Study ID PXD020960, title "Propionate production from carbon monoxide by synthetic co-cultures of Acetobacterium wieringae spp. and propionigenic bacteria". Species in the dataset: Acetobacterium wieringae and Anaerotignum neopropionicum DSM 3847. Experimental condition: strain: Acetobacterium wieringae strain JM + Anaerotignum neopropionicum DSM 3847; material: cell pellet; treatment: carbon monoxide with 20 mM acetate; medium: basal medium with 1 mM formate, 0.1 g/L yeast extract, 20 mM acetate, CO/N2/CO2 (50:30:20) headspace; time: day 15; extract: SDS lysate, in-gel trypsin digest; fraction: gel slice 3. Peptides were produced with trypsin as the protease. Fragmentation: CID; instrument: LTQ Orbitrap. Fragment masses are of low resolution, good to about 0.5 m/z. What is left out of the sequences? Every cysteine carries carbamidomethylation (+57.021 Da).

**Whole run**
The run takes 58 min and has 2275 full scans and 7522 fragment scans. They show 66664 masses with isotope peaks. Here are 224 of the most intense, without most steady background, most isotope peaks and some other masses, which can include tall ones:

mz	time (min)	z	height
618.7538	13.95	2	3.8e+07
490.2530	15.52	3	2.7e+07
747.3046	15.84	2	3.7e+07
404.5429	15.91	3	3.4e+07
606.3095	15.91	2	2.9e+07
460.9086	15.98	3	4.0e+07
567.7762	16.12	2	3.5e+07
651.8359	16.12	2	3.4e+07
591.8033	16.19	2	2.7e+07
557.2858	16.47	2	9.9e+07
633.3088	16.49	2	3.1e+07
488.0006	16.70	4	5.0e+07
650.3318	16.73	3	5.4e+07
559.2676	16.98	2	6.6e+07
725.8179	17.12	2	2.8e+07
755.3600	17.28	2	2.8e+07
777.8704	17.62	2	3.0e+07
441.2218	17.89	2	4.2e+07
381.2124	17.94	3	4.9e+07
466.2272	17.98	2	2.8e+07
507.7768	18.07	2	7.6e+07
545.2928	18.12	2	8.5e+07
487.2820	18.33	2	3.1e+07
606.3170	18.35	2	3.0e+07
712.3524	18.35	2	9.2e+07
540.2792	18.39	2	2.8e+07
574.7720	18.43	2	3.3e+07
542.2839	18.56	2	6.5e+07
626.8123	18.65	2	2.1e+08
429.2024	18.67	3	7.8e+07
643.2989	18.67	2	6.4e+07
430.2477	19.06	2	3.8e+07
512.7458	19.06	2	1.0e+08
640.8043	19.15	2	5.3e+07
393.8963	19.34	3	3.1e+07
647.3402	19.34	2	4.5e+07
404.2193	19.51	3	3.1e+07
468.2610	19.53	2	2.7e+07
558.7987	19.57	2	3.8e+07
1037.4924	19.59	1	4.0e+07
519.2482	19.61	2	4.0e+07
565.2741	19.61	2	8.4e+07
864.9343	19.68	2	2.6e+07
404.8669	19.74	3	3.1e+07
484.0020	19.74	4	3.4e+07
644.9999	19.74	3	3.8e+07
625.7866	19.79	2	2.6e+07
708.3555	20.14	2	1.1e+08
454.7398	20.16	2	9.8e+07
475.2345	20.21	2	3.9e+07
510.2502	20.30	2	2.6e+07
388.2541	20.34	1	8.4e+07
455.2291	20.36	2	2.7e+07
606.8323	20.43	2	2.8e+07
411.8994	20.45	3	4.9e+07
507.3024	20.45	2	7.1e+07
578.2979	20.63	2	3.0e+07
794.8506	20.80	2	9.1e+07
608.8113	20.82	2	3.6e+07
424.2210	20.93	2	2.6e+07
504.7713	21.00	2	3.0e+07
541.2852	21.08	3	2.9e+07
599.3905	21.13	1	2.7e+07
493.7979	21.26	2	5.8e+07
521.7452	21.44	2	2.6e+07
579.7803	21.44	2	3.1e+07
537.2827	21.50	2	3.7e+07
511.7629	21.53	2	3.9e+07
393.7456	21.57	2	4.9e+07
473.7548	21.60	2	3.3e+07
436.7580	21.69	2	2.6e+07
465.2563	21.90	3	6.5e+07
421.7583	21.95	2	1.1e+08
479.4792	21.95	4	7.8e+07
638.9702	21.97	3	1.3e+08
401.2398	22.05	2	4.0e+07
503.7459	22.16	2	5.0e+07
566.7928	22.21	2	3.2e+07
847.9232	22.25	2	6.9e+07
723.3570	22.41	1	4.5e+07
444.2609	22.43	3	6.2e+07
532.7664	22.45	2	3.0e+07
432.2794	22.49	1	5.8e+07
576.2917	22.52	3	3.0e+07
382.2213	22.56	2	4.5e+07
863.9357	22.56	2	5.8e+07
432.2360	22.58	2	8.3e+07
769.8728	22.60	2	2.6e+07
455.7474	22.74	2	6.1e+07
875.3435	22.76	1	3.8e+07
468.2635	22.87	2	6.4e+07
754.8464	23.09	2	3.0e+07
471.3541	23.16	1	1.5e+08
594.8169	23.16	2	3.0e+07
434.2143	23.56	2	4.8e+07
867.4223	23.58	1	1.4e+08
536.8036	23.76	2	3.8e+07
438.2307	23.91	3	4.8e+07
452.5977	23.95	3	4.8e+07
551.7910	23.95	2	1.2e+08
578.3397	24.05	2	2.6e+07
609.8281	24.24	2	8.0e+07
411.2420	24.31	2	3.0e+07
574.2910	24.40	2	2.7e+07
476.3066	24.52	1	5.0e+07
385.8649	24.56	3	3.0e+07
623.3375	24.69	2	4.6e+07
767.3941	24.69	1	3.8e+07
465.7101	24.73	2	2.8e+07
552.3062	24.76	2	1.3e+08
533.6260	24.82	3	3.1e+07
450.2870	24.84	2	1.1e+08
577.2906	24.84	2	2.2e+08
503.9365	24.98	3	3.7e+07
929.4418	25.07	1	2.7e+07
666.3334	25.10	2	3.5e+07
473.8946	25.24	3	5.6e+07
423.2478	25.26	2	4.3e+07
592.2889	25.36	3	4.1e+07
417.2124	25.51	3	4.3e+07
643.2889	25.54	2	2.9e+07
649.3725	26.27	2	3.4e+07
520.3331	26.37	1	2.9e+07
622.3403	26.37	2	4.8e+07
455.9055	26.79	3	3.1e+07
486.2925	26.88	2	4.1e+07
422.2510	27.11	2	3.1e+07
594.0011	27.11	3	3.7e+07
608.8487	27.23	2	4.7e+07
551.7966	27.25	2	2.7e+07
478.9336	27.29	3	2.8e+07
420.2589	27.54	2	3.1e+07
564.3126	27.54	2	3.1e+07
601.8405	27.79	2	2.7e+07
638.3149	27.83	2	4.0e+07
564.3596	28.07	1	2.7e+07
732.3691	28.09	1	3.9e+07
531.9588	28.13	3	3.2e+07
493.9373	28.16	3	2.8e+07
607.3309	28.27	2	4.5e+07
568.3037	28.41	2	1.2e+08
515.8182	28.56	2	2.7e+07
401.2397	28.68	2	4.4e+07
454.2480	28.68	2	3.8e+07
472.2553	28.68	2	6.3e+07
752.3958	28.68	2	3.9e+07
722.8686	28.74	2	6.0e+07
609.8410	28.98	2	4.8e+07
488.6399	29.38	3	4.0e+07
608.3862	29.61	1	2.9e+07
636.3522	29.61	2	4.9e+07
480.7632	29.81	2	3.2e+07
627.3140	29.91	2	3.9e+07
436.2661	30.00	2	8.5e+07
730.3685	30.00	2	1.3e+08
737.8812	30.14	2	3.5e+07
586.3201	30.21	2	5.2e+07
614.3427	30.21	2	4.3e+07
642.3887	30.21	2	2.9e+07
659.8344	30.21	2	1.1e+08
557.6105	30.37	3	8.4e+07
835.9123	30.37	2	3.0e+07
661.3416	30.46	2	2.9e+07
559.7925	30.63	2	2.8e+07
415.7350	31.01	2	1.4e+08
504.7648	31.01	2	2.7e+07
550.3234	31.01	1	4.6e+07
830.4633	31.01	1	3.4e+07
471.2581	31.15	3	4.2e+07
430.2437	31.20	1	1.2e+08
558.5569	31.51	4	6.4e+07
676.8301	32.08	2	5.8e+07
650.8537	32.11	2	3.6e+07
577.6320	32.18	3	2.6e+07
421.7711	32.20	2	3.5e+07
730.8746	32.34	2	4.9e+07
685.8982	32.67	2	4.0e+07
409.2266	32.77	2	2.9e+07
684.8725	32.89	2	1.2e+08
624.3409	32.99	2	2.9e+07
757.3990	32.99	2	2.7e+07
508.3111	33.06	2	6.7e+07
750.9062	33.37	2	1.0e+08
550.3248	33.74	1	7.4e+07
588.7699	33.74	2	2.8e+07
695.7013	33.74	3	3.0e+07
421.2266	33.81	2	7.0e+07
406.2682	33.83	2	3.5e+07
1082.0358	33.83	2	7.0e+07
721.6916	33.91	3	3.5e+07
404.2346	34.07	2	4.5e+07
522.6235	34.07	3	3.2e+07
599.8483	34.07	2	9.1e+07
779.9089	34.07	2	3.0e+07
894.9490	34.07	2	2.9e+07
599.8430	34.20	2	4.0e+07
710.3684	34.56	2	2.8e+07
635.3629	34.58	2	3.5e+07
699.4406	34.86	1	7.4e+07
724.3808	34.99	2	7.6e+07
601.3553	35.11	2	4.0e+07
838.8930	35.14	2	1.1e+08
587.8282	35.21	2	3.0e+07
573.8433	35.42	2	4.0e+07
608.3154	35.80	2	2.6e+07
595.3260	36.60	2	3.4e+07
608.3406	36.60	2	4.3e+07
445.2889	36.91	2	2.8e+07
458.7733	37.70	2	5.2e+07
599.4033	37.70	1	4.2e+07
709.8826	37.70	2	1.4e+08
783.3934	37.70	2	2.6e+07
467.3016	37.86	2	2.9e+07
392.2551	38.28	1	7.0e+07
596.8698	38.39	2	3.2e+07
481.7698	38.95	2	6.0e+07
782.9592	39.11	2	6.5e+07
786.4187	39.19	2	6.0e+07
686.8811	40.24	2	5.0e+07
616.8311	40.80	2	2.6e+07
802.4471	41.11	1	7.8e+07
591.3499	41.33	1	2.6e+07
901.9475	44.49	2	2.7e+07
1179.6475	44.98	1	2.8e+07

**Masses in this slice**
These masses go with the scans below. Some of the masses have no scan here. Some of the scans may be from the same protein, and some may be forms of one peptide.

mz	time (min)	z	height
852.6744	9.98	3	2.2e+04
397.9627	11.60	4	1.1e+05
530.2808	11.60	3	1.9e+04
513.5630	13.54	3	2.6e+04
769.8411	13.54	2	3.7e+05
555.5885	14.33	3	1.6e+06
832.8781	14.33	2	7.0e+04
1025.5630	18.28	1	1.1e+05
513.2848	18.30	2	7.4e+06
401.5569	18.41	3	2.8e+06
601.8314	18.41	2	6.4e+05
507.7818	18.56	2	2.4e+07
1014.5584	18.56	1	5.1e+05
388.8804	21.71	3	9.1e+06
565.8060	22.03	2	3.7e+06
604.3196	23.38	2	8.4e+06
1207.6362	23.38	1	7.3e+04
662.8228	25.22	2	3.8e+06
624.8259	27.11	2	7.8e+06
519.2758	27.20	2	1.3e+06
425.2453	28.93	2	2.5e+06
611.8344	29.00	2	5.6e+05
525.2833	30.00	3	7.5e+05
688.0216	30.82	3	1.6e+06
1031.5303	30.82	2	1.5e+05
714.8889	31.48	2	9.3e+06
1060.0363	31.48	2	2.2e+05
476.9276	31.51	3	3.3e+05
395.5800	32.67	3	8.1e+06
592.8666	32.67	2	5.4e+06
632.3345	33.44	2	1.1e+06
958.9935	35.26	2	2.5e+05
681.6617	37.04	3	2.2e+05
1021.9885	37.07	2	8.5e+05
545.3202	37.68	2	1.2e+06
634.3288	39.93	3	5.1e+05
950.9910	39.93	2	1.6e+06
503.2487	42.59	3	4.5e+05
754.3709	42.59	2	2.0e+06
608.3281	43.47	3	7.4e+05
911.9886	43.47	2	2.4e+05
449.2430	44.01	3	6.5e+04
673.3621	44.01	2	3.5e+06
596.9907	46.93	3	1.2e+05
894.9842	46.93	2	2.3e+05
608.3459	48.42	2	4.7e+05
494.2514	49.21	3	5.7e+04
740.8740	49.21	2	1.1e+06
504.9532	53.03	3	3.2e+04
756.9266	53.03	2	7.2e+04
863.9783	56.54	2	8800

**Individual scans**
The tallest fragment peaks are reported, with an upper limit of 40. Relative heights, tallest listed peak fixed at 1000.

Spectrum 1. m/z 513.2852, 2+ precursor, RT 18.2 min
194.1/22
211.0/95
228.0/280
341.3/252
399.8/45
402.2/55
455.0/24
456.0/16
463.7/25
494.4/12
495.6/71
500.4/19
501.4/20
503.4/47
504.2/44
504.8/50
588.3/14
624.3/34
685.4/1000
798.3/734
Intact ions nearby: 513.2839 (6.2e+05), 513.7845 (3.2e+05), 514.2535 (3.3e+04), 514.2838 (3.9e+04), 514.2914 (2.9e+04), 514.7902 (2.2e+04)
Peak labels: y4 at 402.2, y6 +AD at 588.3, y7 +P at 685.4, y8 +L at 798.3, y8++ at 399.8, y9++ +Q at 463.7, b2 +VQ at 228.0, b3 +L at 341.3, b6 +PAD at 624.3, y9-H2O++ at 455.0, b2-NH3 at 211.0
ID: VQLPADSPAK
P(correct): 0.99
From: AAA family ATPase (FXB42_03280, A0A5D0WUD9, Acetobacterium wieringae)

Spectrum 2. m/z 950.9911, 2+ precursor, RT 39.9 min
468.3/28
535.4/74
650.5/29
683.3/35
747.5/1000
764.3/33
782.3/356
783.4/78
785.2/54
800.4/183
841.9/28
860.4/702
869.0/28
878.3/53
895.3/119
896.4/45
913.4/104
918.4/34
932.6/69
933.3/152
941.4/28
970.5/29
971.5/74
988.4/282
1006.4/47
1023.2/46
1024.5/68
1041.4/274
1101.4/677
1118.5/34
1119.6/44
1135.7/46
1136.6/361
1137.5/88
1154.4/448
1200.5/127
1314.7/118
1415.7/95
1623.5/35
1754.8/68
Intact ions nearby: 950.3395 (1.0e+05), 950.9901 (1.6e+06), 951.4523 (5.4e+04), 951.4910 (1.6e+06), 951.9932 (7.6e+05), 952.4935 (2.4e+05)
Peak labels: y5 at 535.4, y7 +PD at 747.5, y8 +L at 860.4, y9 +Q at 988.4, y10 +L at 1101.4, y11 +V at 1200.5, y12 +N at 1314.7, y13 +T at 1415.7, b7 at 800.4, b8 +L at 913.4, b9 +Q at 1041.4, b10 +L at 1154.4, y9-H2O at 970.5, y9-NH3 at 971.5, b4-H2O at 468.3, b6-H2O at 683.3, b7-H2O at 782.3, b8-H2O at 895.3, b9-NH3 at 1024.5, b10-H2O at 1136.6
ID: EQVETNVLQLPDSGLMK
P(correct): 0.99
From: RNA-binding protein KhpB (khpB, A0A5D0WST7, Acetobacterium wieringae)

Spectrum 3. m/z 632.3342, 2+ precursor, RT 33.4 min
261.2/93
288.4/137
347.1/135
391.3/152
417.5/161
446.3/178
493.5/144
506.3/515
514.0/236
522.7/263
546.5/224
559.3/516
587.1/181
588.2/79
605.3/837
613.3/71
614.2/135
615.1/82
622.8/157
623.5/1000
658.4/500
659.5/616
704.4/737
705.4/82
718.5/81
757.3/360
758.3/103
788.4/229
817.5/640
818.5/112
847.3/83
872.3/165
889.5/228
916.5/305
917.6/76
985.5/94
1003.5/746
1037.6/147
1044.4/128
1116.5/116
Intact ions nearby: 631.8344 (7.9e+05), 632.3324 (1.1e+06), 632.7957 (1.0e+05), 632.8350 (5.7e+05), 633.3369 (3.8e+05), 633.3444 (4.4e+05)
Peak labels: y2 +IR at 288.4, y3 +E at 417.5, y4 +E at 546.5, y5 +I at 659.5, y6 +E at 788.4, y7 +T at 889.5, y8 +N at 1003.5, y9 +L at 1116.5, y9++ at 559.3, b2 +FL at 261.2, b5 +NTE at 605.3, b6 +I at 718.5, b7 +E at 847.3, y8-H2O at 985.5, y8-H2O++ at 493.5, a3 at 347.1, precursor-H2O++ at 623.5
ID: FLNTEIEEIR
P(correct): 0.99
From: UDP-glucose 4-epimerase (FXB42_16070, A0A5D0WIC9, Acetobacterium wieringae)

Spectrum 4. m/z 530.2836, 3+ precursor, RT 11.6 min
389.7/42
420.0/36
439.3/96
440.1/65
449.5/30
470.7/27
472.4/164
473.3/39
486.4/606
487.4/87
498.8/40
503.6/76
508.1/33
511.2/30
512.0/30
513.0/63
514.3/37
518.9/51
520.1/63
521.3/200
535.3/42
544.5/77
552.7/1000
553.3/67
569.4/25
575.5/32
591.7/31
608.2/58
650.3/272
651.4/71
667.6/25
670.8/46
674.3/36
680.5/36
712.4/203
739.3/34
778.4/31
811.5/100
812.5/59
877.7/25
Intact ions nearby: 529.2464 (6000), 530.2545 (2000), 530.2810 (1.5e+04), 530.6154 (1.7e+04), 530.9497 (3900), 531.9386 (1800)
Peak labels: y5 at 535.3, y6 +N(+0.98) at 650.3, y7++ +K at 389.7, y8++ +V at 439.3, y10++ +PE at 552.7, b4 at 486.4, b6 +PE at 712.4, b7 +V at 811.5, b13+++ at 472.4, b4 iso1 at 487.4, y6 iso1 at 651.4, b7 iso1 at 812.5
ID: LTRDPEVKN(+0.98)TTTGR
P(correct): 0.90
From: Single-stranded DNA-binding protein (ssbA_2, A0A1F2PIQ7, Acetobacterium wieringae)

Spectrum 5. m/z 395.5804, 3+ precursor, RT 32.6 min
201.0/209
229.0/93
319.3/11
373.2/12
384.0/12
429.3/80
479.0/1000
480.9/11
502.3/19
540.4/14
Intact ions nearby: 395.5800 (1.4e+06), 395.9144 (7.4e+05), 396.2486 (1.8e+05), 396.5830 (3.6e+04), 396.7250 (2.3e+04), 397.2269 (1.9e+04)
Peak labels: y7++ at 429.3, y8++ +V at 479.0, b2 +DI at 229.0, a2 at 201.0
ID: DIVNKLEIIK
P(correct): 0.90
From: AAA family ATPase (FXB42_03280, A0A5D0WUD9, Acetobacterium wieringae)

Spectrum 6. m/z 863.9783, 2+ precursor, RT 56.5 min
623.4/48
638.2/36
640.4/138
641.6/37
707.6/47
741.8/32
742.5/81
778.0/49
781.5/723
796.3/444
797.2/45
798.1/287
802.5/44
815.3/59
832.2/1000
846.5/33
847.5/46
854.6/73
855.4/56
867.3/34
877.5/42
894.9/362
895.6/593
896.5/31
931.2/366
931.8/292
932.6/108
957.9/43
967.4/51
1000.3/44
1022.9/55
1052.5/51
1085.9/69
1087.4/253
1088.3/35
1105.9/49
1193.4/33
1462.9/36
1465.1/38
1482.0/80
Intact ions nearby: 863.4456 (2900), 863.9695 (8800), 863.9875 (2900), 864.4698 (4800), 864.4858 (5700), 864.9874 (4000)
Peak labels: y7 at 832.2, y8 +V at 931.2, y10 +GV at 1087.4, b6 at 640.4, b8 +GV at 796.3, b9 +V at 895.6, b14 at 1462.9, y7-NH3 at 815.3, b6-NH3 at 623.4, b9-H2O at 877.5, b8 iso1 at 797.2, b9 iso1 at 896.5, y10 iso1 at 1088.3
ID: QGLDLIGVVPLDQNVF
P(correct): 0.90
From: AAA family ATPase (FXB42_03280, A0A5D0WUD9, Acetobacterium wieringae)

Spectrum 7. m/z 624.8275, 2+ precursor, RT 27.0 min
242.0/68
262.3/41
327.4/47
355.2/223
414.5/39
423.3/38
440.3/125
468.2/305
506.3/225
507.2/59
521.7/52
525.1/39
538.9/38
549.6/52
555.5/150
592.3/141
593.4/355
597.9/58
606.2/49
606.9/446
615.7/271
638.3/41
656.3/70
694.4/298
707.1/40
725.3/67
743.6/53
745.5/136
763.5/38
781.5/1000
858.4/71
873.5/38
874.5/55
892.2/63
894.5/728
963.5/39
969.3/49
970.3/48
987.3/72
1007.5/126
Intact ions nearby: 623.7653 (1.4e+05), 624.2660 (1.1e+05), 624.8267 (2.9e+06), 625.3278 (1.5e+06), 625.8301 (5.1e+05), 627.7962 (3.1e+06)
Peak labels: y2 +SR at 262.3, y4 +DE at 506.3, y5 +S at 593.4, y6 +T at 694.4, y7 +S at 781.5, y8 +I at 894.5, y9 +I at 1007.5, b3 +GLA at 242.0, b4 +I at 355.2, b5 +I at 468.2, b6 +S at 555.5, b7 +T at 656.3, b8 +S at 743.6, b9 +D at 858.4, b10 +E at 987.3, b7-H2O at 638.3, a5 at 440.3, precursor-H2O++ at 615.7, y4 iso1 at 507.2
ID: GLAIISTSDESR
P(correct): 0.99
From: Putative nitroreductase TM1586 domain-containing protein (FXB42_02445, A0A5D0WWD1, Acetobacterium wieringae)

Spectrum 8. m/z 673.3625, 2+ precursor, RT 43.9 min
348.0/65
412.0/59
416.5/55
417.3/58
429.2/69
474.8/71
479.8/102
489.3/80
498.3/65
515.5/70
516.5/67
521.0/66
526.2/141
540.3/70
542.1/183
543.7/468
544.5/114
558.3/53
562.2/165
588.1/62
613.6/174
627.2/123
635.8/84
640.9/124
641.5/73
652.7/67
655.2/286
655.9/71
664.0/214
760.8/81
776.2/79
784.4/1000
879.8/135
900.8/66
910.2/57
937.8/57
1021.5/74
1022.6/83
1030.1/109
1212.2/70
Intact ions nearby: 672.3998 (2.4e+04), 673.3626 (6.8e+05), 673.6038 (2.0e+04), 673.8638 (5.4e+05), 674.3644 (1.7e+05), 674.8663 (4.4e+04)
Peak labels: y4 at 489.3, y7 +PVV at 784.4, b5 at 562.2, b5-H2O at 544.5
ID: EADFVPVVVWGK
P(correct): 0.90
From: Single-stranded DNA-binding protein (ssbA_2, A0A1F2PIQ7, Acetobacterium wieringae)

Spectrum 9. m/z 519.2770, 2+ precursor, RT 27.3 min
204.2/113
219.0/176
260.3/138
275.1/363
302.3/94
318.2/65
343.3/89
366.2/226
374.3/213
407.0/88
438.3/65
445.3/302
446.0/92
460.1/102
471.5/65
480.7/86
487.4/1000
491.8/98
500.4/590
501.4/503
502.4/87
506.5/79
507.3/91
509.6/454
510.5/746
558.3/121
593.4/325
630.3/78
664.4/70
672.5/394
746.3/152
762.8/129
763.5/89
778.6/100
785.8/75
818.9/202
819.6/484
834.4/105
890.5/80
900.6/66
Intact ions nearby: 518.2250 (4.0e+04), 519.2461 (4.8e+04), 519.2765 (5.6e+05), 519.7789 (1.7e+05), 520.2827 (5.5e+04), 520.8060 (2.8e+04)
Peak labels: y2 +GK at 204.2, y3 +A at 275.1, y4 +V at 374.3, y5 +A at 445.3, y6 +I at 558.3, y7 +N at 672.5, y8 +F at 819.6, y9 +A at 890.5, b2 +M(+15.99)A at 219.0, b3 +F at 366.2, b5 +NI at 593.4, b6 +A at 664.4, b8 +VA at 834.4, precursor-H2O++ at 510.5
ID: M(+15.99)AFNIAVAGK
P(correct): 0.99
From: AAA family ATPase (FXB42_03280, A0A5D0WUD9, Acetobacterium wieringae)

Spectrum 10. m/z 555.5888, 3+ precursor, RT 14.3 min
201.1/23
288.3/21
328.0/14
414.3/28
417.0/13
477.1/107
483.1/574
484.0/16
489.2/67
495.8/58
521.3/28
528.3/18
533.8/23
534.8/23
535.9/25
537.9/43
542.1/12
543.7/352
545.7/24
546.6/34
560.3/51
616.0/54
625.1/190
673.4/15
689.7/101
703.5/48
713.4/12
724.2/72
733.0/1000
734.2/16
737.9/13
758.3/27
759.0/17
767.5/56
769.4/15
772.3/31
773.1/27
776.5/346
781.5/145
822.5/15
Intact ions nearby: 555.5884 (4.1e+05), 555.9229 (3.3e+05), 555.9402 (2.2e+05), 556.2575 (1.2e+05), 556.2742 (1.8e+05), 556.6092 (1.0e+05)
Peak labels: y4 at 489.2, y7++ +NSH at 414.3, y8++ +Y at 495.8, y9++ +E at 560.3, y10++ +E at 625.1, y11++ +E at 689.7, y12++ +S at 733.0, y13++ +S at 776.5, b2 +LS at 201.1, b3 +S at 288.3, b8++ at 477.1, y12-H2O+++ at 483.1
ID: LSSEEEYNSHNTVR
P(correct): 0.99
From: UDP-glucose 4-epimerase (FXB42_16070, A0A5D0WIC9, Acetobacterium wieringae)

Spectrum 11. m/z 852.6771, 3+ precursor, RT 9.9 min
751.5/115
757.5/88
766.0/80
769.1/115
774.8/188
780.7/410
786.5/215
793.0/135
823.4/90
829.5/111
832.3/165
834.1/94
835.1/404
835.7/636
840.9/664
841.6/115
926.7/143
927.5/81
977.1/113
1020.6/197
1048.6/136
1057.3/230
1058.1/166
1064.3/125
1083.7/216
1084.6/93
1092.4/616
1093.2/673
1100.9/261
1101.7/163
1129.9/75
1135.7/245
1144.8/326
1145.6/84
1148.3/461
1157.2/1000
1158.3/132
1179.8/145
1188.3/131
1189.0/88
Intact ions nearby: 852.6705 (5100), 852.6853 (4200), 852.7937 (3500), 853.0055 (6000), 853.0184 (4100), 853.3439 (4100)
Peak labels: no ion series assigned
ID: unassigned

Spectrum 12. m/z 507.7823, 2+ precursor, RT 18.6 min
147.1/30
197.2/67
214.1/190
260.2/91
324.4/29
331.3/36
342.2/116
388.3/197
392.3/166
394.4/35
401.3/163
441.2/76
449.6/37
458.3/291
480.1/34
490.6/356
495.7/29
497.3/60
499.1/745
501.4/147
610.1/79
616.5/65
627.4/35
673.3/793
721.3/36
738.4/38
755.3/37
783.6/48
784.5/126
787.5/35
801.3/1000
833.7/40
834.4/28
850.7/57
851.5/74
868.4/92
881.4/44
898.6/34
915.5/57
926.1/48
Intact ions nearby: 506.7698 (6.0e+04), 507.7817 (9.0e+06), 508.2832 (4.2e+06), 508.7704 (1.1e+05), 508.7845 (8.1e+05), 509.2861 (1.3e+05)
Peak labels: y1 +K at 147.1, y2 +I at 260.2, y3 +A at 331.3, y4 +G at 388.3, y5 +I at 501.4, y7 +GD at 673.3, y8 +Q at 801.3, y8++ at 401.3, y9 +N at 915.5, y9++ at 458.3, b2 +VN at 214.1, b3 +Q at 342.2, b6 +GDI at 627.4, b8 +GA at 755.3, b9 +I at 868.4, y8-NH3 at 784.5, y8-H2O++ at 392.3, b2-NH3 at 197.2, b5-NH3 at 497.3, b8-NH3 at 738.4, b9-NH3 at 851.5, precursor-H2O++ at 499.1
ID: VNQGDIGAIK
P(correct): 0.99
From: Putative nitroreductase TM1586 domain-containing protein (FXB42_02445, A0A5D0WWD1, Acetobacterium wieringae)

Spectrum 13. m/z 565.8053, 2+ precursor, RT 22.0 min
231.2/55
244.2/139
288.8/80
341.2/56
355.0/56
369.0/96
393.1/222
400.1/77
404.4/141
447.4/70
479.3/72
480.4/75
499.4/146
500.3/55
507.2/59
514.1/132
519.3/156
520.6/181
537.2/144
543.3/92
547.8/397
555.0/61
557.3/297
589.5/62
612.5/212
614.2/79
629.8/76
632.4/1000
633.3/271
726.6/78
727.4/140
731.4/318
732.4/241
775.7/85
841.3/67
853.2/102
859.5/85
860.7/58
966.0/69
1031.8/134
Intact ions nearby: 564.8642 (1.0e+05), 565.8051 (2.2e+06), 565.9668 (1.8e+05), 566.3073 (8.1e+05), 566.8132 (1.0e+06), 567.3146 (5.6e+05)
Peak labels: y4 at 404.4, y5 +D at 519.3, y6 +I at 632.4, y7 +V at 731.4, y8 +Q at 859.5, y10 +GD at 1031.8, b4 at 400.1, b5 +V at 499.4, b6 +I at 612.5, b7 +D at 727.4, a3 at 244.2, b5 iso1 at 500.3, y6 iso1 at 633.3, y8 iso1 at 860.7
ID: VGDQVIDGSIK
P(correct): 0.99
From: ATP synthase subunit delta (atpH_2, A0A1F2PHD7, Acetobacterium wieringae)

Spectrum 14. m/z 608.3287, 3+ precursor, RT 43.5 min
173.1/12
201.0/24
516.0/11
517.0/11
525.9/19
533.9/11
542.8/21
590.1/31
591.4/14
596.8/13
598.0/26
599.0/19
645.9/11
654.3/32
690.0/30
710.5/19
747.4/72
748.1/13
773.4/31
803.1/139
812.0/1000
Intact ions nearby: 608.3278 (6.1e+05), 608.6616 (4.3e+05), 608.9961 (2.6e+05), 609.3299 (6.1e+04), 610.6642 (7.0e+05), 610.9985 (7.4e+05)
Peak labels: y7 at 773.4, y11++ at 598.0, y13++ +AI at 690.0, y14++ +D at 747.4, y15++ +E at 812.0, b2 +TV at 201.0, b11++ at 590.1, y15-H2O++ at 803.1
ID: TVEDAINHGLQQLGVTK
P(correct): 0.99
From: RNA-binding protein KhpB (khpB, A0A5D0WST7, Acetobacterium wieringae)

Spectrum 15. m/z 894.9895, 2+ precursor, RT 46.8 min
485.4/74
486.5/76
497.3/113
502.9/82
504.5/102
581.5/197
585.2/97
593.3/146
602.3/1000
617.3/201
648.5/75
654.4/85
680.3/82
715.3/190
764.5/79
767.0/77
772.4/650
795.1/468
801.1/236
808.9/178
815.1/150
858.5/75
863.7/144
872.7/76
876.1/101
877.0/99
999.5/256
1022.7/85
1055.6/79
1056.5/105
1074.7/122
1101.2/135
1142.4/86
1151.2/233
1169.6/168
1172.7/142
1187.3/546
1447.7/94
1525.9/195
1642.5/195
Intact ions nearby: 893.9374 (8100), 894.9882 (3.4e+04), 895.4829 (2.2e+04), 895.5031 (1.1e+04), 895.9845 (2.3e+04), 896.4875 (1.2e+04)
Peak labels: y5 at 602.3, y6 +L at 715.3, y7 +G at 772.4, y11 at 1172.7, y15++ at 801.1, b6 at 617.3, b11 at 1074.7, b12 +L at 1187.3, y5-NH3 at 585.2, b10-H2O at 999.5, b11-H2O at 1056.5, b12-H2O at 1169.6, b15-H2O at 1525.9
ID: TSPAFIASELGLPCVVK
P(correct): 0.99
From: RimK family alpha-L-glutamate ligase (FXB42_08175, A0A5D0WPY9, Acetobacterium wieringae)

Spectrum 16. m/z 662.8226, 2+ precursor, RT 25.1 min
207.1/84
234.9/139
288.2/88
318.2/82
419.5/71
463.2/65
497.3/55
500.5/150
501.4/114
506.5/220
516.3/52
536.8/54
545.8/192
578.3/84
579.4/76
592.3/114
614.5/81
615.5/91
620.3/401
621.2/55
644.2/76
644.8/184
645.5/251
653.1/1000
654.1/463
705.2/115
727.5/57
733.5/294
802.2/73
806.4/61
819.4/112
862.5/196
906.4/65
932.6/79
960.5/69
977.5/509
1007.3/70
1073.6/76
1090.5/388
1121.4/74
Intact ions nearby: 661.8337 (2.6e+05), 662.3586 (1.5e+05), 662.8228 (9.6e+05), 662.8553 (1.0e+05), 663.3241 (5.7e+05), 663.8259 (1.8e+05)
Peak labels: y3 +NGK at 318.2, y5 +ST at 506.5, y6 +N at 620.3, y7 +L at 733.5, y8 +E at 862.5, y9 +D at 977.5, y10 +L at 1090.5, y10++ at 545.8, b2 +AY at 234.9, b4 +LD at 463.2, b5 +E at 592.3, b6 +L at 705.2, b7 +N at 819.4, b8 +S at 906.4, b9 +T at 1007.3, b10 +N at 1121.4, y9-NH3 at 960.5, y10-NH3 at 1073.6, y10-H2O++ at 536.8, b7-NH3 at 802.2, a2 at 207.1, y6 iso1 at 621.2
ID: AYLDELNSTNGK
P(correct): 0.99
From: Putative nitroreductase TM1586 domain-containing protein (FXB42_02445, A0A5D0WWD1, Acetobacterium wieringae)

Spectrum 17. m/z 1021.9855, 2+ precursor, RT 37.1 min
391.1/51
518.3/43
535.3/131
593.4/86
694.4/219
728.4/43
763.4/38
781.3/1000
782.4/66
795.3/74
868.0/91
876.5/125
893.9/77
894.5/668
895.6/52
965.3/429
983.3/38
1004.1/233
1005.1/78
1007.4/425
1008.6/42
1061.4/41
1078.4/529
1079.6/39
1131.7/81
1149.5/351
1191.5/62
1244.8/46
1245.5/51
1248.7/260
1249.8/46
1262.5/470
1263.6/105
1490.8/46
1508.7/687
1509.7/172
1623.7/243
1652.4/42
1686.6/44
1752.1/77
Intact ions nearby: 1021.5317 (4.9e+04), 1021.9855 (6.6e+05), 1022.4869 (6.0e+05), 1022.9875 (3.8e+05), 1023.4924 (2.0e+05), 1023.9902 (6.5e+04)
Compared with scan 7, this peptide measures about 794.32 Da heavier. The peaks in common include scan 7's y5, y6, y7, y8 and y9. Shifted by that mass: that scan's b4 to 1149.5 (b10 here), b5 to 1262.5 (b11 here).
Peak labels: y3 +ESR at 391.1, y5 +SD at 593.4, y6 +T at 694.4, y7 +S at 781.3, y8 +I at 894.5, y9 +I at 1007.4, y10 +A at 1078.4, y11 +L at 1191.5, y12 +G at 1248.7, y14 +PY at 1508.7, y15 +D at 1623.7, b4 at 535.3, b6 +PY at 795.3, b8 +GL at 965.3, b10 +AI at 1149.5, b11 +I at 1262.5, y7-H2O at 763.4, y10-NH3 at 1061.4, y14-H2O at 1490.8, b4-NH3 at 518.3, b10-H2O at 1131.7, b11-NH3 at 1245.5, y16++ or y8-H2O at 876.5, y7 iso1 at 782.4, y8 iso1 at 895.6, y10 iso1 at 1079.6, y12 iso1 at 1249.8, b11 iso1 at 1263.6, y14 iso1 at 1509.7
ID: YQQDPYGLAIISTSDESR
P(correct): 0.99
From: Putative nitroreductase TM1586 domain-containing protein (FXB42_02445, A0A5D0WWD1, Acetobacterium wieringae)

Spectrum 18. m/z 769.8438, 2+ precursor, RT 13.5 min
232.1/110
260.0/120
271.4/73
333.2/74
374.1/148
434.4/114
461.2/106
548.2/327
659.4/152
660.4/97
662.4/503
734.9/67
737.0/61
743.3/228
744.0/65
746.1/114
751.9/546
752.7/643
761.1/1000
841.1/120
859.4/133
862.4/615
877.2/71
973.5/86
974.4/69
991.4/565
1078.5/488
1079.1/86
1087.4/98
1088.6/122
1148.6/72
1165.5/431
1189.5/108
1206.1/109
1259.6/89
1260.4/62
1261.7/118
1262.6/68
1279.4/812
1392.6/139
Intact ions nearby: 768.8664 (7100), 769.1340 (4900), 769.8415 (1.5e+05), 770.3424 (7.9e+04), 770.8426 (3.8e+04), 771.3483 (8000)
Peak labels: y3 +ADK at 333.2, y4 +T at 434.4, y6 +NN at 662.4, y8 +SL at 862.4, y10 +SE at 1078.5, y11 +S at 1165.5, y12 +N at 1279.4, b2 +CV at 260.0, b3 +N at 374.1, b4 +S at 461.2, b8 at 877.2, b13 at 1392.6, y11-NH3 at 1148.6, b6-H2O at 659.4, b7-H2O at 746.1, b8-H2O at 859.4, b10-H2O at 1087.4, b10-NH3 at 1088.6, b11-NH3 at 1189.5, b12-H2O at 1259.6, a2 at 232.1, y5 or b5 at 548.2, b9-H2O or y9-H2O at 973.5, y9 or b9 at 991.4, precursor-H2O++ at 761.1
ID: CVNSSESLNNTADK
P(correct): 0.99
From: RimK family alpha-L-glutamate ligase (FXB42_08175, A0A5D0WPY9, Acetobacterium wieringae)

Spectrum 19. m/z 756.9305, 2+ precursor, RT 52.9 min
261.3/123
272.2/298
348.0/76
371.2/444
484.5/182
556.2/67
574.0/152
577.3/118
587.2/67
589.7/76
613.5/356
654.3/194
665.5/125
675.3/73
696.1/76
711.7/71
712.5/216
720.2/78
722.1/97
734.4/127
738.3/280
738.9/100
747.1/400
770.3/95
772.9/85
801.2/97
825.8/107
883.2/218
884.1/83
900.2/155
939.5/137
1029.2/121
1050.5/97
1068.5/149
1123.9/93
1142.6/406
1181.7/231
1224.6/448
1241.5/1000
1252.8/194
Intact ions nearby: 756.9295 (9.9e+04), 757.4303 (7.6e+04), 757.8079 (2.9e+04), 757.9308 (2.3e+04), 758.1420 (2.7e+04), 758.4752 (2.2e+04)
Peak labels: y2 +PR at 272.2, y3 +V at 371.2, y4 +L at 484.5, y5 +E at 613.5, y6 +V at 712.5, y8 +NL at 939.5, y9 +E at 1068.5, y10 +L at 1181.7, y11 +A at 1252.8, b2 +M(+15.99)L at 261.3, b7 at 801.2, b10 +VEL at 1142.6, b11 +V at 1241.5, y6-H2O++ at 348.0, y9-H2O at 1050.5, b5-H2O at 556.2, b11-NH3 at 1224.6
ID: M(+15.99)LALENLVELVPR
P(correct): 0.99
From: HTH-type transcriptional regulator McbR (mcbR_4, A0A136WC12, Anaerotignum neopropionicum)

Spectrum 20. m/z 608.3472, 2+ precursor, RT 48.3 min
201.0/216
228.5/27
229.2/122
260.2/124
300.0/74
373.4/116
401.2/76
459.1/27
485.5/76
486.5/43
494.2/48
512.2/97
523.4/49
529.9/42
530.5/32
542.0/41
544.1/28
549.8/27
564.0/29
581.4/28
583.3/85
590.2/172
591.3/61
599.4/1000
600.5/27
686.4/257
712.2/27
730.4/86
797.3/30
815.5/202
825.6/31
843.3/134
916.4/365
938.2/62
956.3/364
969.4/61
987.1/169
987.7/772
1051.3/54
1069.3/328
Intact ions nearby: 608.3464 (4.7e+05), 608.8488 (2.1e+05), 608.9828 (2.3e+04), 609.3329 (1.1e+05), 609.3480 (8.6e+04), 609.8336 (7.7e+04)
Peak labels: y2 +LK at 260.2, y3 +L at 373.4, y6 +AEL at 686.4, y7 +E at 815.5, y8 +T at 916.4, y9 +A at 987.7, y9++ at 494.2, b2 +DI at 229.2, b3 +A at 300.0, b4 +T at 401.2, b7 +EAE at 730.4, b8 +L at 843.3, b9 +L at 956.3, b10 +L at 1069.3, y7-H2O at 797.3, y9-H2O at 969.4, b5-H2O at 512.2, b6-H2O at 583.3, b7-H2O at 712.2, a2 at 201.0, precursor-H2O++ at 599.4
ID: DIATEAELLLK
P(correct): 0.99
From: Probable nitronate monooxygenase (CLNEO_27380, A0A136WBK8, Anaerotignum neopropionicum)

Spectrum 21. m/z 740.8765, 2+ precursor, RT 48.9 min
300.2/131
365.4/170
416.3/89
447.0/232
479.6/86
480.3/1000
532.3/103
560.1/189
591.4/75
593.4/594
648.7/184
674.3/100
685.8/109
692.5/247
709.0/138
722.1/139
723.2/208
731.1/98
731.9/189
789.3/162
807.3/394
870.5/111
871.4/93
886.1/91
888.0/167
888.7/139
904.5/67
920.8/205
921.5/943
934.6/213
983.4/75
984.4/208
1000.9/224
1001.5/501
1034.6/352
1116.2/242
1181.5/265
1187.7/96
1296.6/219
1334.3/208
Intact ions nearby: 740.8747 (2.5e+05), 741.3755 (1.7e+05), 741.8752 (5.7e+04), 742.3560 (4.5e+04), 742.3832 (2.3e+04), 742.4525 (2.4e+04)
Peak labels: y4 at 480.3, y5 +L at 593.4, y6 +V at 692.5, y7 +D at 807.3, y8 +N at 921.5, y9 +L at 1034.6, y10 +F at 1181.5, y10++ at 591.4, y11 +D at 1296.6, y11++ at 648.7, b3 +ALD at 300.2, b4 +F at 447.0, b5 +L at 560.1, b6 +N at 674.3, b7 +D at 789.3, b9 +VL at 1001.5, b11 +DA at 1187.7, y8-NH3 at 904.5, b9-H2O at 983.4, b9-NH3 at 984.4, a5 at 532.3, precursor-H2O++ at 731.9
ID: ALDFLNDVLDAM(+15.99)K
P(correct): 0.99
From: RNA-binding protein KhpB (khpB, A0A5D0WST7, Acetobacterium wieringae)

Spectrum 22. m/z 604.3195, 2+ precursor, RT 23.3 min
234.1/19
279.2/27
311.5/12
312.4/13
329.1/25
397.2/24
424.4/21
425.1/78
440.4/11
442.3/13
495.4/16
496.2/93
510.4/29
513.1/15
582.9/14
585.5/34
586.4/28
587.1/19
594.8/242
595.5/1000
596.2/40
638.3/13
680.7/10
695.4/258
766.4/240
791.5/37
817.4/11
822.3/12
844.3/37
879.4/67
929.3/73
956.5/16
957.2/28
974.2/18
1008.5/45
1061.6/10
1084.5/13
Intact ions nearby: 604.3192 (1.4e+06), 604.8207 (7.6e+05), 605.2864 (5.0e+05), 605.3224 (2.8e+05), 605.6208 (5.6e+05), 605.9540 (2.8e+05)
Peak labels: y2 +SK at 234.1, y4 +YL at 510.4, y6 +GQ at 695.4, y7 +A at 766.4, y8 +I at 879.4, y9 +E at 1008.5, b4-H2O at 424.4, b4-NH3 at 425.1, b5-NH3 at 496.2, b8-NH3 at 844.3, precursor-H2O++ at 595.5
ID: QAEIAGQYLSK
P(correct): 0.99
From: Single-stranded DNA-binding protein (ssbA_2, A0A1F2PIQ7, Acetobacterium wieringae)

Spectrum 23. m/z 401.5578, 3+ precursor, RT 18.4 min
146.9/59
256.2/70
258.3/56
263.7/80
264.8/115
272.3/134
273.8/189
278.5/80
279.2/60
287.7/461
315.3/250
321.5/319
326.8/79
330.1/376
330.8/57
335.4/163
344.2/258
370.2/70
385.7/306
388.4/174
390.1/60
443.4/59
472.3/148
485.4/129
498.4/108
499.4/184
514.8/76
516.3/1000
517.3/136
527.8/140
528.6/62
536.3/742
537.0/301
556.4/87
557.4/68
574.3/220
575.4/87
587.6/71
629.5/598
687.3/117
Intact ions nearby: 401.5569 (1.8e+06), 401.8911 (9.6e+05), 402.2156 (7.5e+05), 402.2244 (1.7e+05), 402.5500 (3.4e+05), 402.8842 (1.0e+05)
Peak labels: y3 +QLK at 388.4, y4 +Q at 516.3, y5 +L at 629.5, y5++ at 315.3, y9++ at 536.3, b5 at 574.3, b5++ at 287.7, b6 +L at 687.3, b6++ at 344.2, y3-H2O at 370.2, y4-H2O at 498.4, y4-NH3 at 499.4, b5-H2O at 556.4, b6-H2O++ at 335.4, b8++ or y8++ at 472.3, y4 iso1 at 517.3, b5 iso1 at 575.4
ID: MKNEALQQLK
P(correct): 0.99
From: HTH-type transcriptional regulator McbR (mcbR_4, A0A136WC12, Anaerotignum neopropionicum)

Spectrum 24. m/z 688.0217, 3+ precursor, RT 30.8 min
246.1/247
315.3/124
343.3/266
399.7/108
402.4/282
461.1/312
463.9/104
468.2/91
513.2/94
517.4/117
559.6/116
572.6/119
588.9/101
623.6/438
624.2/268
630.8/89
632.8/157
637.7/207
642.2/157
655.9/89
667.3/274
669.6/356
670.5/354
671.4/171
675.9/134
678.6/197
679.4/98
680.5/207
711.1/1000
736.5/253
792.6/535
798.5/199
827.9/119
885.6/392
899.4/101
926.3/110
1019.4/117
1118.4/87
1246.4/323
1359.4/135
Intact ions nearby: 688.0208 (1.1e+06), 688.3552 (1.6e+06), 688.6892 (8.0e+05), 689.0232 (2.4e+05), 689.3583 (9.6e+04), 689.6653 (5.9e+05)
Compared with scan 1, the neutral mass is about 1036.49 Da heavier. The peaks in common include that scan's y4, y8, y8++ and y9++.
Peak labels: y3 +PAK at 315.3, y4 +S at 402.4, y5 +D at 517.4, y7++ +PA at 343.3, y8 +L at 798.5, y8++ at 399.7, y9 +Q at 926.3, y9++ at 463.9, y10++ +V at 513.2, y14++ at 711.1, y15++ +Y at 792.6, y16++ +A at 827.9, y17++ +D at 885.6, b5 at 642.2, b11++ at 632.8, y7-H2O at 667.3, b4-H2O at 461.1, b9-H2O at 1019.4, b12-H2O++ at 680.5
ID: EYDAYGKPLVQLPADSPAK
P(correct): 0.99
From: AAA family ATPase (FXB42_03280, A0A5D0WUD9, Acetobacterium wieringae)

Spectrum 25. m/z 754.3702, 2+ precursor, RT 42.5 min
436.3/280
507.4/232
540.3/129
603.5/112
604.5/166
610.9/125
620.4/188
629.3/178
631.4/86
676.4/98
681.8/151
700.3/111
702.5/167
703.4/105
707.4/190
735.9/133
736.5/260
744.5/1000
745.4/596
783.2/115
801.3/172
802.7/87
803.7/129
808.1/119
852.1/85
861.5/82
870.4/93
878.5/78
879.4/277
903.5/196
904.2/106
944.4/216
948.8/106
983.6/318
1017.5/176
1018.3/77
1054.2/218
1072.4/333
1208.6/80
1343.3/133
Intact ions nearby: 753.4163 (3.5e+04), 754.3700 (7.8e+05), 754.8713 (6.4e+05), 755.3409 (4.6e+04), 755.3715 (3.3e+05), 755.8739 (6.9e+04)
Peak labels: y3 +CEK at 436.3, y4 +A at 507.4, y5 +I at 620.4, y6 +S at 707.4, y7 +T at 808.1, y8 +A at 879.4, y10++ +SL at 540.3, y11 +E at 1208.6, b6 at 629.3, b7 +A at 700.3, b8 +T at 801.3, b11 +SIA at 1072.4, y8-H2O at 861.5, b8-H2O at 783.2, b9-H2O at 870.4, b10-H2O at 983.6
ID: DALESLATSIACEK
P(correct): 0.99
From: HTH-type transcriptional regulator McbR (mcbR_4, A0A136WC12, Anaerotignum neopropionicum)

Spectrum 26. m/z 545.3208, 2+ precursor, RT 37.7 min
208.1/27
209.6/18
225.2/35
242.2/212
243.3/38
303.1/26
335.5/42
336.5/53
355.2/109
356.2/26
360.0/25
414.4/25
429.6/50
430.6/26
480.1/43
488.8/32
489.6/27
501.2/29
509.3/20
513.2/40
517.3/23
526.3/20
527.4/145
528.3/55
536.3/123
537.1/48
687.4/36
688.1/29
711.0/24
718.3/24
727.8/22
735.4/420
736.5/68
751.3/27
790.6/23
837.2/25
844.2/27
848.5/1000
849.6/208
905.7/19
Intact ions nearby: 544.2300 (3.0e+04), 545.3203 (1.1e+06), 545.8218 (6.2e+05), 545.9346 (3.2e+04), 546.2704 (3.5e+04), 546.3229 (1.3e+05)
Peak labels: y7 at 735.4, y8 +I at 848.5, y9++ +Q at 488.8, b2 +IQ at 242.2, b3 +I at 355.2, y7-NH3 at 718.3, b2-NH3 at 225.2, precursor-H2O++ at 536.3, b3 iso1 at 356.2, y7 iso1 at 736.5, y8 iso1 at 849.6
ID: IQIGEFAALK
P(correct): 0.90
From: RNA-binding protein (ACWI_19260, A0A1F2PHC6, Acetobacterium wieringae)

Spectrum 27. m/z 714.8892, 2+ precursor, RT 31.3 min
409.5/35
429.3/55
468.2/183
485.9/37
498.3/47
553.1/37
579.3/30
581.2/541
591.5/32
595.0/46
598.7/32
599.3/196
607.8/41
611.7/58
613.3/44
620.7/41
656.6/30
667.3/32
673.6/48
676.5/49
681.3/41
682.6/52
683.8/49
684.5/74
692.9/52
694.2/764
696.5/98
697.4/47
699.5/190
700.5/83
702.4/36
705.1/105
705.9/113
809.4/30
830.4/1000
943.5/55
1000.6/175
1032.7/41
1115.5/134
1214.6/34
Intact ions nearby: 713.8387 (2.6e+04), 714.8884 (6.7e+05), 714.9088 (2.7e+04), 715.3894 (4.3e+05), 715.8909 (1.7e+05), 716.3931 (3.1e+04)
Peak labels: y7 at 830.4, y8 +I at 943.5, y9 +G at 1000.6, y10 +D at 1115.5, y11 +V at 1214.6, y11++ at 607.8, b4 at 429.3, b6 +GI at 599.3, b8 +IP at 809.4, b5-H2O at 468.2, b6-H2O at 581.2, precursor-H2O++ at 705.9
ID: ITVDGIIPSQTER
P(correct): 0.99
From: Putative nitroreductase TM1586 domain-containing protein (FXB42_02445, A0A5D0WWD1, Acetobacterium wieringae)

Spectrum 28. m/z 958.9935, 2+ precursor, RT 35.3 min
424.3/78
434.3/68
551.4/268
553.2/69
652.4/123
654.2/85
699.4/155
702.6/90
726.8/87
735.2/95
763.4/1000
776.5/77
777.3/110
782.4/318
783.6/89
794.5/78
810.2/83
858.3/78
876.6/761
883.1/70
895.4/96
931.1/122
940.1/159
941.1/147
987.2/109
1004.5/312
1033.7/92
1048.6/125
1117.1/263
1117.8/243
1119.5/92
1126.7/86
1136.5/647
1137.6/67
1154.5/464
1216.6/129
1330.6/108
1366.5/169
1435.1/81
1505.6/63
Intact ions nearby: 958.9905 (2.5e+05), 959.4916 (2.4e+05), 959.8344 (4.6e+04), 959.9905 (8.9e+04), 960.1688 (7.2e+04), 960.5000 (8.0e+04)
Against scan 2, the neutral mass is about 16.00 Da heavier. Recurring here: that scan's b10. Shifted by that mass: that scan's y5 to 551.4, y7 to 763.4, y8 to 876.6, y9 to 1004.5, y10 to 1117.8.
Peak labels: y5 at 551.4, y7 +PD at 763.4, y8 +L at 876.6, y9 +Q at 1004.5, y10 +L at 1117.8, y11 +V at 1216.6, y12 +N at 1330.6, b10 at 1154.5, b12 +PD at 1366.5, y8-H2O at 858.3, b7-H2O at 782.4, b8-H2O at 895.4, b10-H2O at 1136.5, a10 at 1126.7
ID: EQVETNVLQLPDSGLM(+15.99)K
P(correct): 0.90
From: RNA-binding protein KhpB (khpB, A0A5D0WST7, Acetobacterium wieringae)

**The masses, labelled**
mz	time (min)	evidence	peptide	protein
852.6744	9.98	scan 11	unknown	-
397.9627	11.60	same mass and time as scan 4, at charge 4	LTRDPEVKN(+0.98)TTTGR	Single-stranded DNA-binding protein (A0A1F2PIQ7)
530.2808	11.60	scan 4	LTRDPEVKN(+0.98)TTTGR	Single-stranded DNA-binding protein (A0A1F2PIQ7)
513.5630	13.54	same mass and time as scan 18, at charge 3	CVNSSESLNNTADK	RimK family alpha-L-glutamate ligase (A0A5D0WPY9)
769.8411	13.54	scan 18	CVNSSESLNNTADK	RimK family alpha-L-glutamate ligase (A0A5D0WPY9)
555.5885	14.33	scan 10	LSSEEEYNSHNTVR	UDP-glucose 4-epimerase (A0A5D0WIC9)
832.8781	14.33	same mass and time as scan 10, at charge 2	LSSEEEYNSHNTVR	UDP-glucose 4-epimerase (A0A5D0WIC9)
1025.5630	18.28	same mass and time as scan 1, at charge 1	VQLPADSPAK	AAA family ATPase (A0A5D0WUD9)
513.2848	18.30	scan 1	VQLPADSPAK	AAA family ATPase (A0A5D0WUD9)
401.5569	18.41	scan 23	MKNEALQQLK	HTH-type transcriptional regulator McbR (A0A136WC12)
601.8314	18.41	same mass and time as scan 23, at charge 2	MKNEALQQLK	HTH-type transcriptional regulator McbR (A0A136WC12)
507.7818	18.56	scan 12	VNQGDIGAIK	Putative nitroreductase TM1586 domain-containing protein (A0A5D0WWD1)
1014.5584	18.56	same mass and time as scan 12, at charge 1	VNQGDIGAIK	Putative nitroreductase TM1586 domain-containing protein (A0A5D0WWD1)
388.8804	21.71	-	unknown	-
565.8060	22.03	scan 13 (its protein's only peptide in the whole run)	VGDQVIDGSIK	ATP synthase subunit delta (A0A1F2PHD7) (rests on one peptide)
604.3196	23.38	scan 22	QAEIAGQYLSK	Single-stranded DNA-binding protein (A0A1F2PIQ7)
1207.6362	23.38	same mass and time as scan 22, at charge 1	QAEIAGQYLSK	Single-stranded DNA-binding protein (A0A1F2PIQ7)
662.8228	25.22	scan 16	AYLDELNSTNGK	Putative nitroreductase TM1586 domain-containing protein (A0A5D0WWD1)
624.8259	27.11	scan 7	GLAIISTSDESR	Putative nitroreductase TM1586 domain-containing protein (A0A5D0WWD1)
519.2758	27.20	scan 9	M(+15.99)AFNIAVAGK	AAA family ATPase (A0A5D0WUD9)
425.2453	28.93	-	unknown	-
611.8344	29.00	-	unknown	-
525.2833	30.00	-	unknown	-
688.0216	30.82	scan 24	EYDAYGKPLVQLPADSPAK	AAA family ATPase (A0A5D0WUD9)
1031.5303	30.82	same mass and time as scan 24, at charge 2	EYDAYGKPLVQLPADSPAK	AAA family ATPase (A0A5D0WUD9)
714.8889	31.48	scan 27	ITVDGIIPSQTER	Putative nitroreductase TM1586 domain-containing protein (A0A5D0WWD1)
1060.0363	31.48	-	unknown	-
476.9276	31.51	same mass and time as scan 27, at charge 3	ITVDGIIPSQTER	Putative nitroreductase TM1586 domain-containing protein (A0A5D0WWD1)
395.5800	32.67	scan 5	DIVNKLEIIK	AAA family ATPase (A0A5D0WUD9)
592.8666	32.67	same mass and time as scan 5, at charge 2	DIVNKLEIIK	AAA family ATPase (A0A5D0WUD9)
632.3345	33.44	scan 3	FLNTEIEEIR	UDP-glucose 4-epimerase (A0A5D0WIC9)
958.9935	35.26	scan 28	EQVETNVLQLPDSGLM(+15.99)K	khpB
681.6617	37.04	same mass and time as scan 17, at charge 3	YQQDPYGLAIISTSDESR	Putative nitroreductase TM1586 domain-containing protein (A0A5D0WWD1)
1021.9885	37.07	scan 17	YQQDPYGLAIISTSDESR	Putative nitroreductase TM1586 domain-containing protein (A0A5D0WWD1)
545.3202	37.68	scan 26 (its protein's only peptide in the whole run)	IQIGEFAALK	RNA-binding protein (A0A1F2PHC6) (rests on one peptide)
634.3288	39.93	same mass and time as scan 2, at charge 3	EQVETNVLQLPDSGLMK	khpB
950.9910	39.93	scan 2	EQVETNVLQLPDSGLMK	khpB
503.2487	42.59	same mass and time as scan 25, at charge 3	DALESLATSIACEK	HTH-type transcriptional regulator McbR (A0A136WC12)
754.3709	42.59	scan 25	DALESLATSIACEK	HTH-type transcriptional regulator McbR (A0A136WC12)
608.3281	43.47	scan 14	TVEDAINHGLQQLGVTK	khpB
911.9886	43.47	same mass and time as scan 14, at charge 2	TVEDAINHGLQQLGVTK	khpB
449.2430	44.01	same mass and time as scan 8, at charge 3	EADFVPVVVWGK	Single-stranded DNA-binding protein (A0A1F2PIQ7)
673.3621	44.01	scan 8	EADFVPVVVWGK	Single-stranded DNA-binding protein (A0A1F2PIQ7)
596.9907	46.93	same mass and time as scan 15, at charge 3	TSPAFIASELGLPCVVK	RimK family alpha-L-glutamate ligase (A0A5D0WPY9)
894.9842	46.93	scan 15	TSPAFIASELGLPCVVK	RimK family alpha-L-glutamate ligase (A0A5D0WPY9)
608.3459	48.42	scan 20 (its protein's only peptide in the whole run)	DIATEAELLLK	Probable nitronate monooxygenase (A0A136WBK8) (rests on one peptide)
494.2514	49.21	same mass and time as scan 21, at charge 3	ALDFLNDVLDAM(+15.99)K	khpB
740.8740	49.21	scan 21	ALDFLNDVLDAM(+15.99)K	khpB
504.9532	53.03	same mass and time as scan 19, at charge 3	M(+15.99)LALENLVELVPR	HTH-type transcriptional regulator McbR (A0A136WC12)
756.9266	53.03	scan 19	M(+15.99)LALENLVELVPR	HTH-type transcriptional regulator McbR (A0A136WC12)
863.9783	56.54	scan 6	QGLDLIGVVPLDQNVF	AAA family ATPase (A0A5D0WUD9)

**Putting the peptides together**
- Scans 1, 5, 6, 9 and 24: 5 peptides of AAA family ATPase (FXB42_03280, A0A5D0WUD9, Acetobacterium wieringae). These scans cover residues 1-10, 209-243 and 248-257 of its 262 residues.
- Scans 2, 14, 21 and 28: 3 peptides of RNA-binding protein KhpB (khpB, A0A5D0WST7, Acetobacterium wieringae). These scans cover residues 11-44 and 65-77 of its 209 residues.
- Scans 3 and 10: 2 peptides of UDP-glucose 4-epimerase (FXB42_16070, A0A5D0WIC9, Acetobacterium wieringae). These scans cover residues 24-33 and 301-314 of its 340 residues.
- Scans 4, 8 and 22: 3 peptides of Single-stranded DNA-binding protein (ssbA_2, A0A1F2PIQ7, Acetobacterium wieringae). These scans cover residues 10-23 and 44-66 of its 145 residues.
- Scans 7, 12, 16, 17 and 27: 5 peptides of Putative nitroreductase TM1586 domain-containing protein (FXB42_02445, A0A5D0WWD1, Acetobacterium wieringae). These scans cover residues 21-42, 114-126 and 164-181 of its 291 residues.
- Scans 15 and 18: 2 peptides of RimK family alpha-L-glutamate ligase (FXB42_08175, A0A5D0WPY9, Acetobacterium wieringae). These scans cover residues 90-103 and 129-145 of its 305 residues.
- Scans 19, 23 and 25: 3 peptides of HTH-type transcriptional regulator McbR (mcbR_4, A0A136WC12, Anaerotignum neopropionicum). These scans cover residues 61-73 and 94-117 of its 224 residues.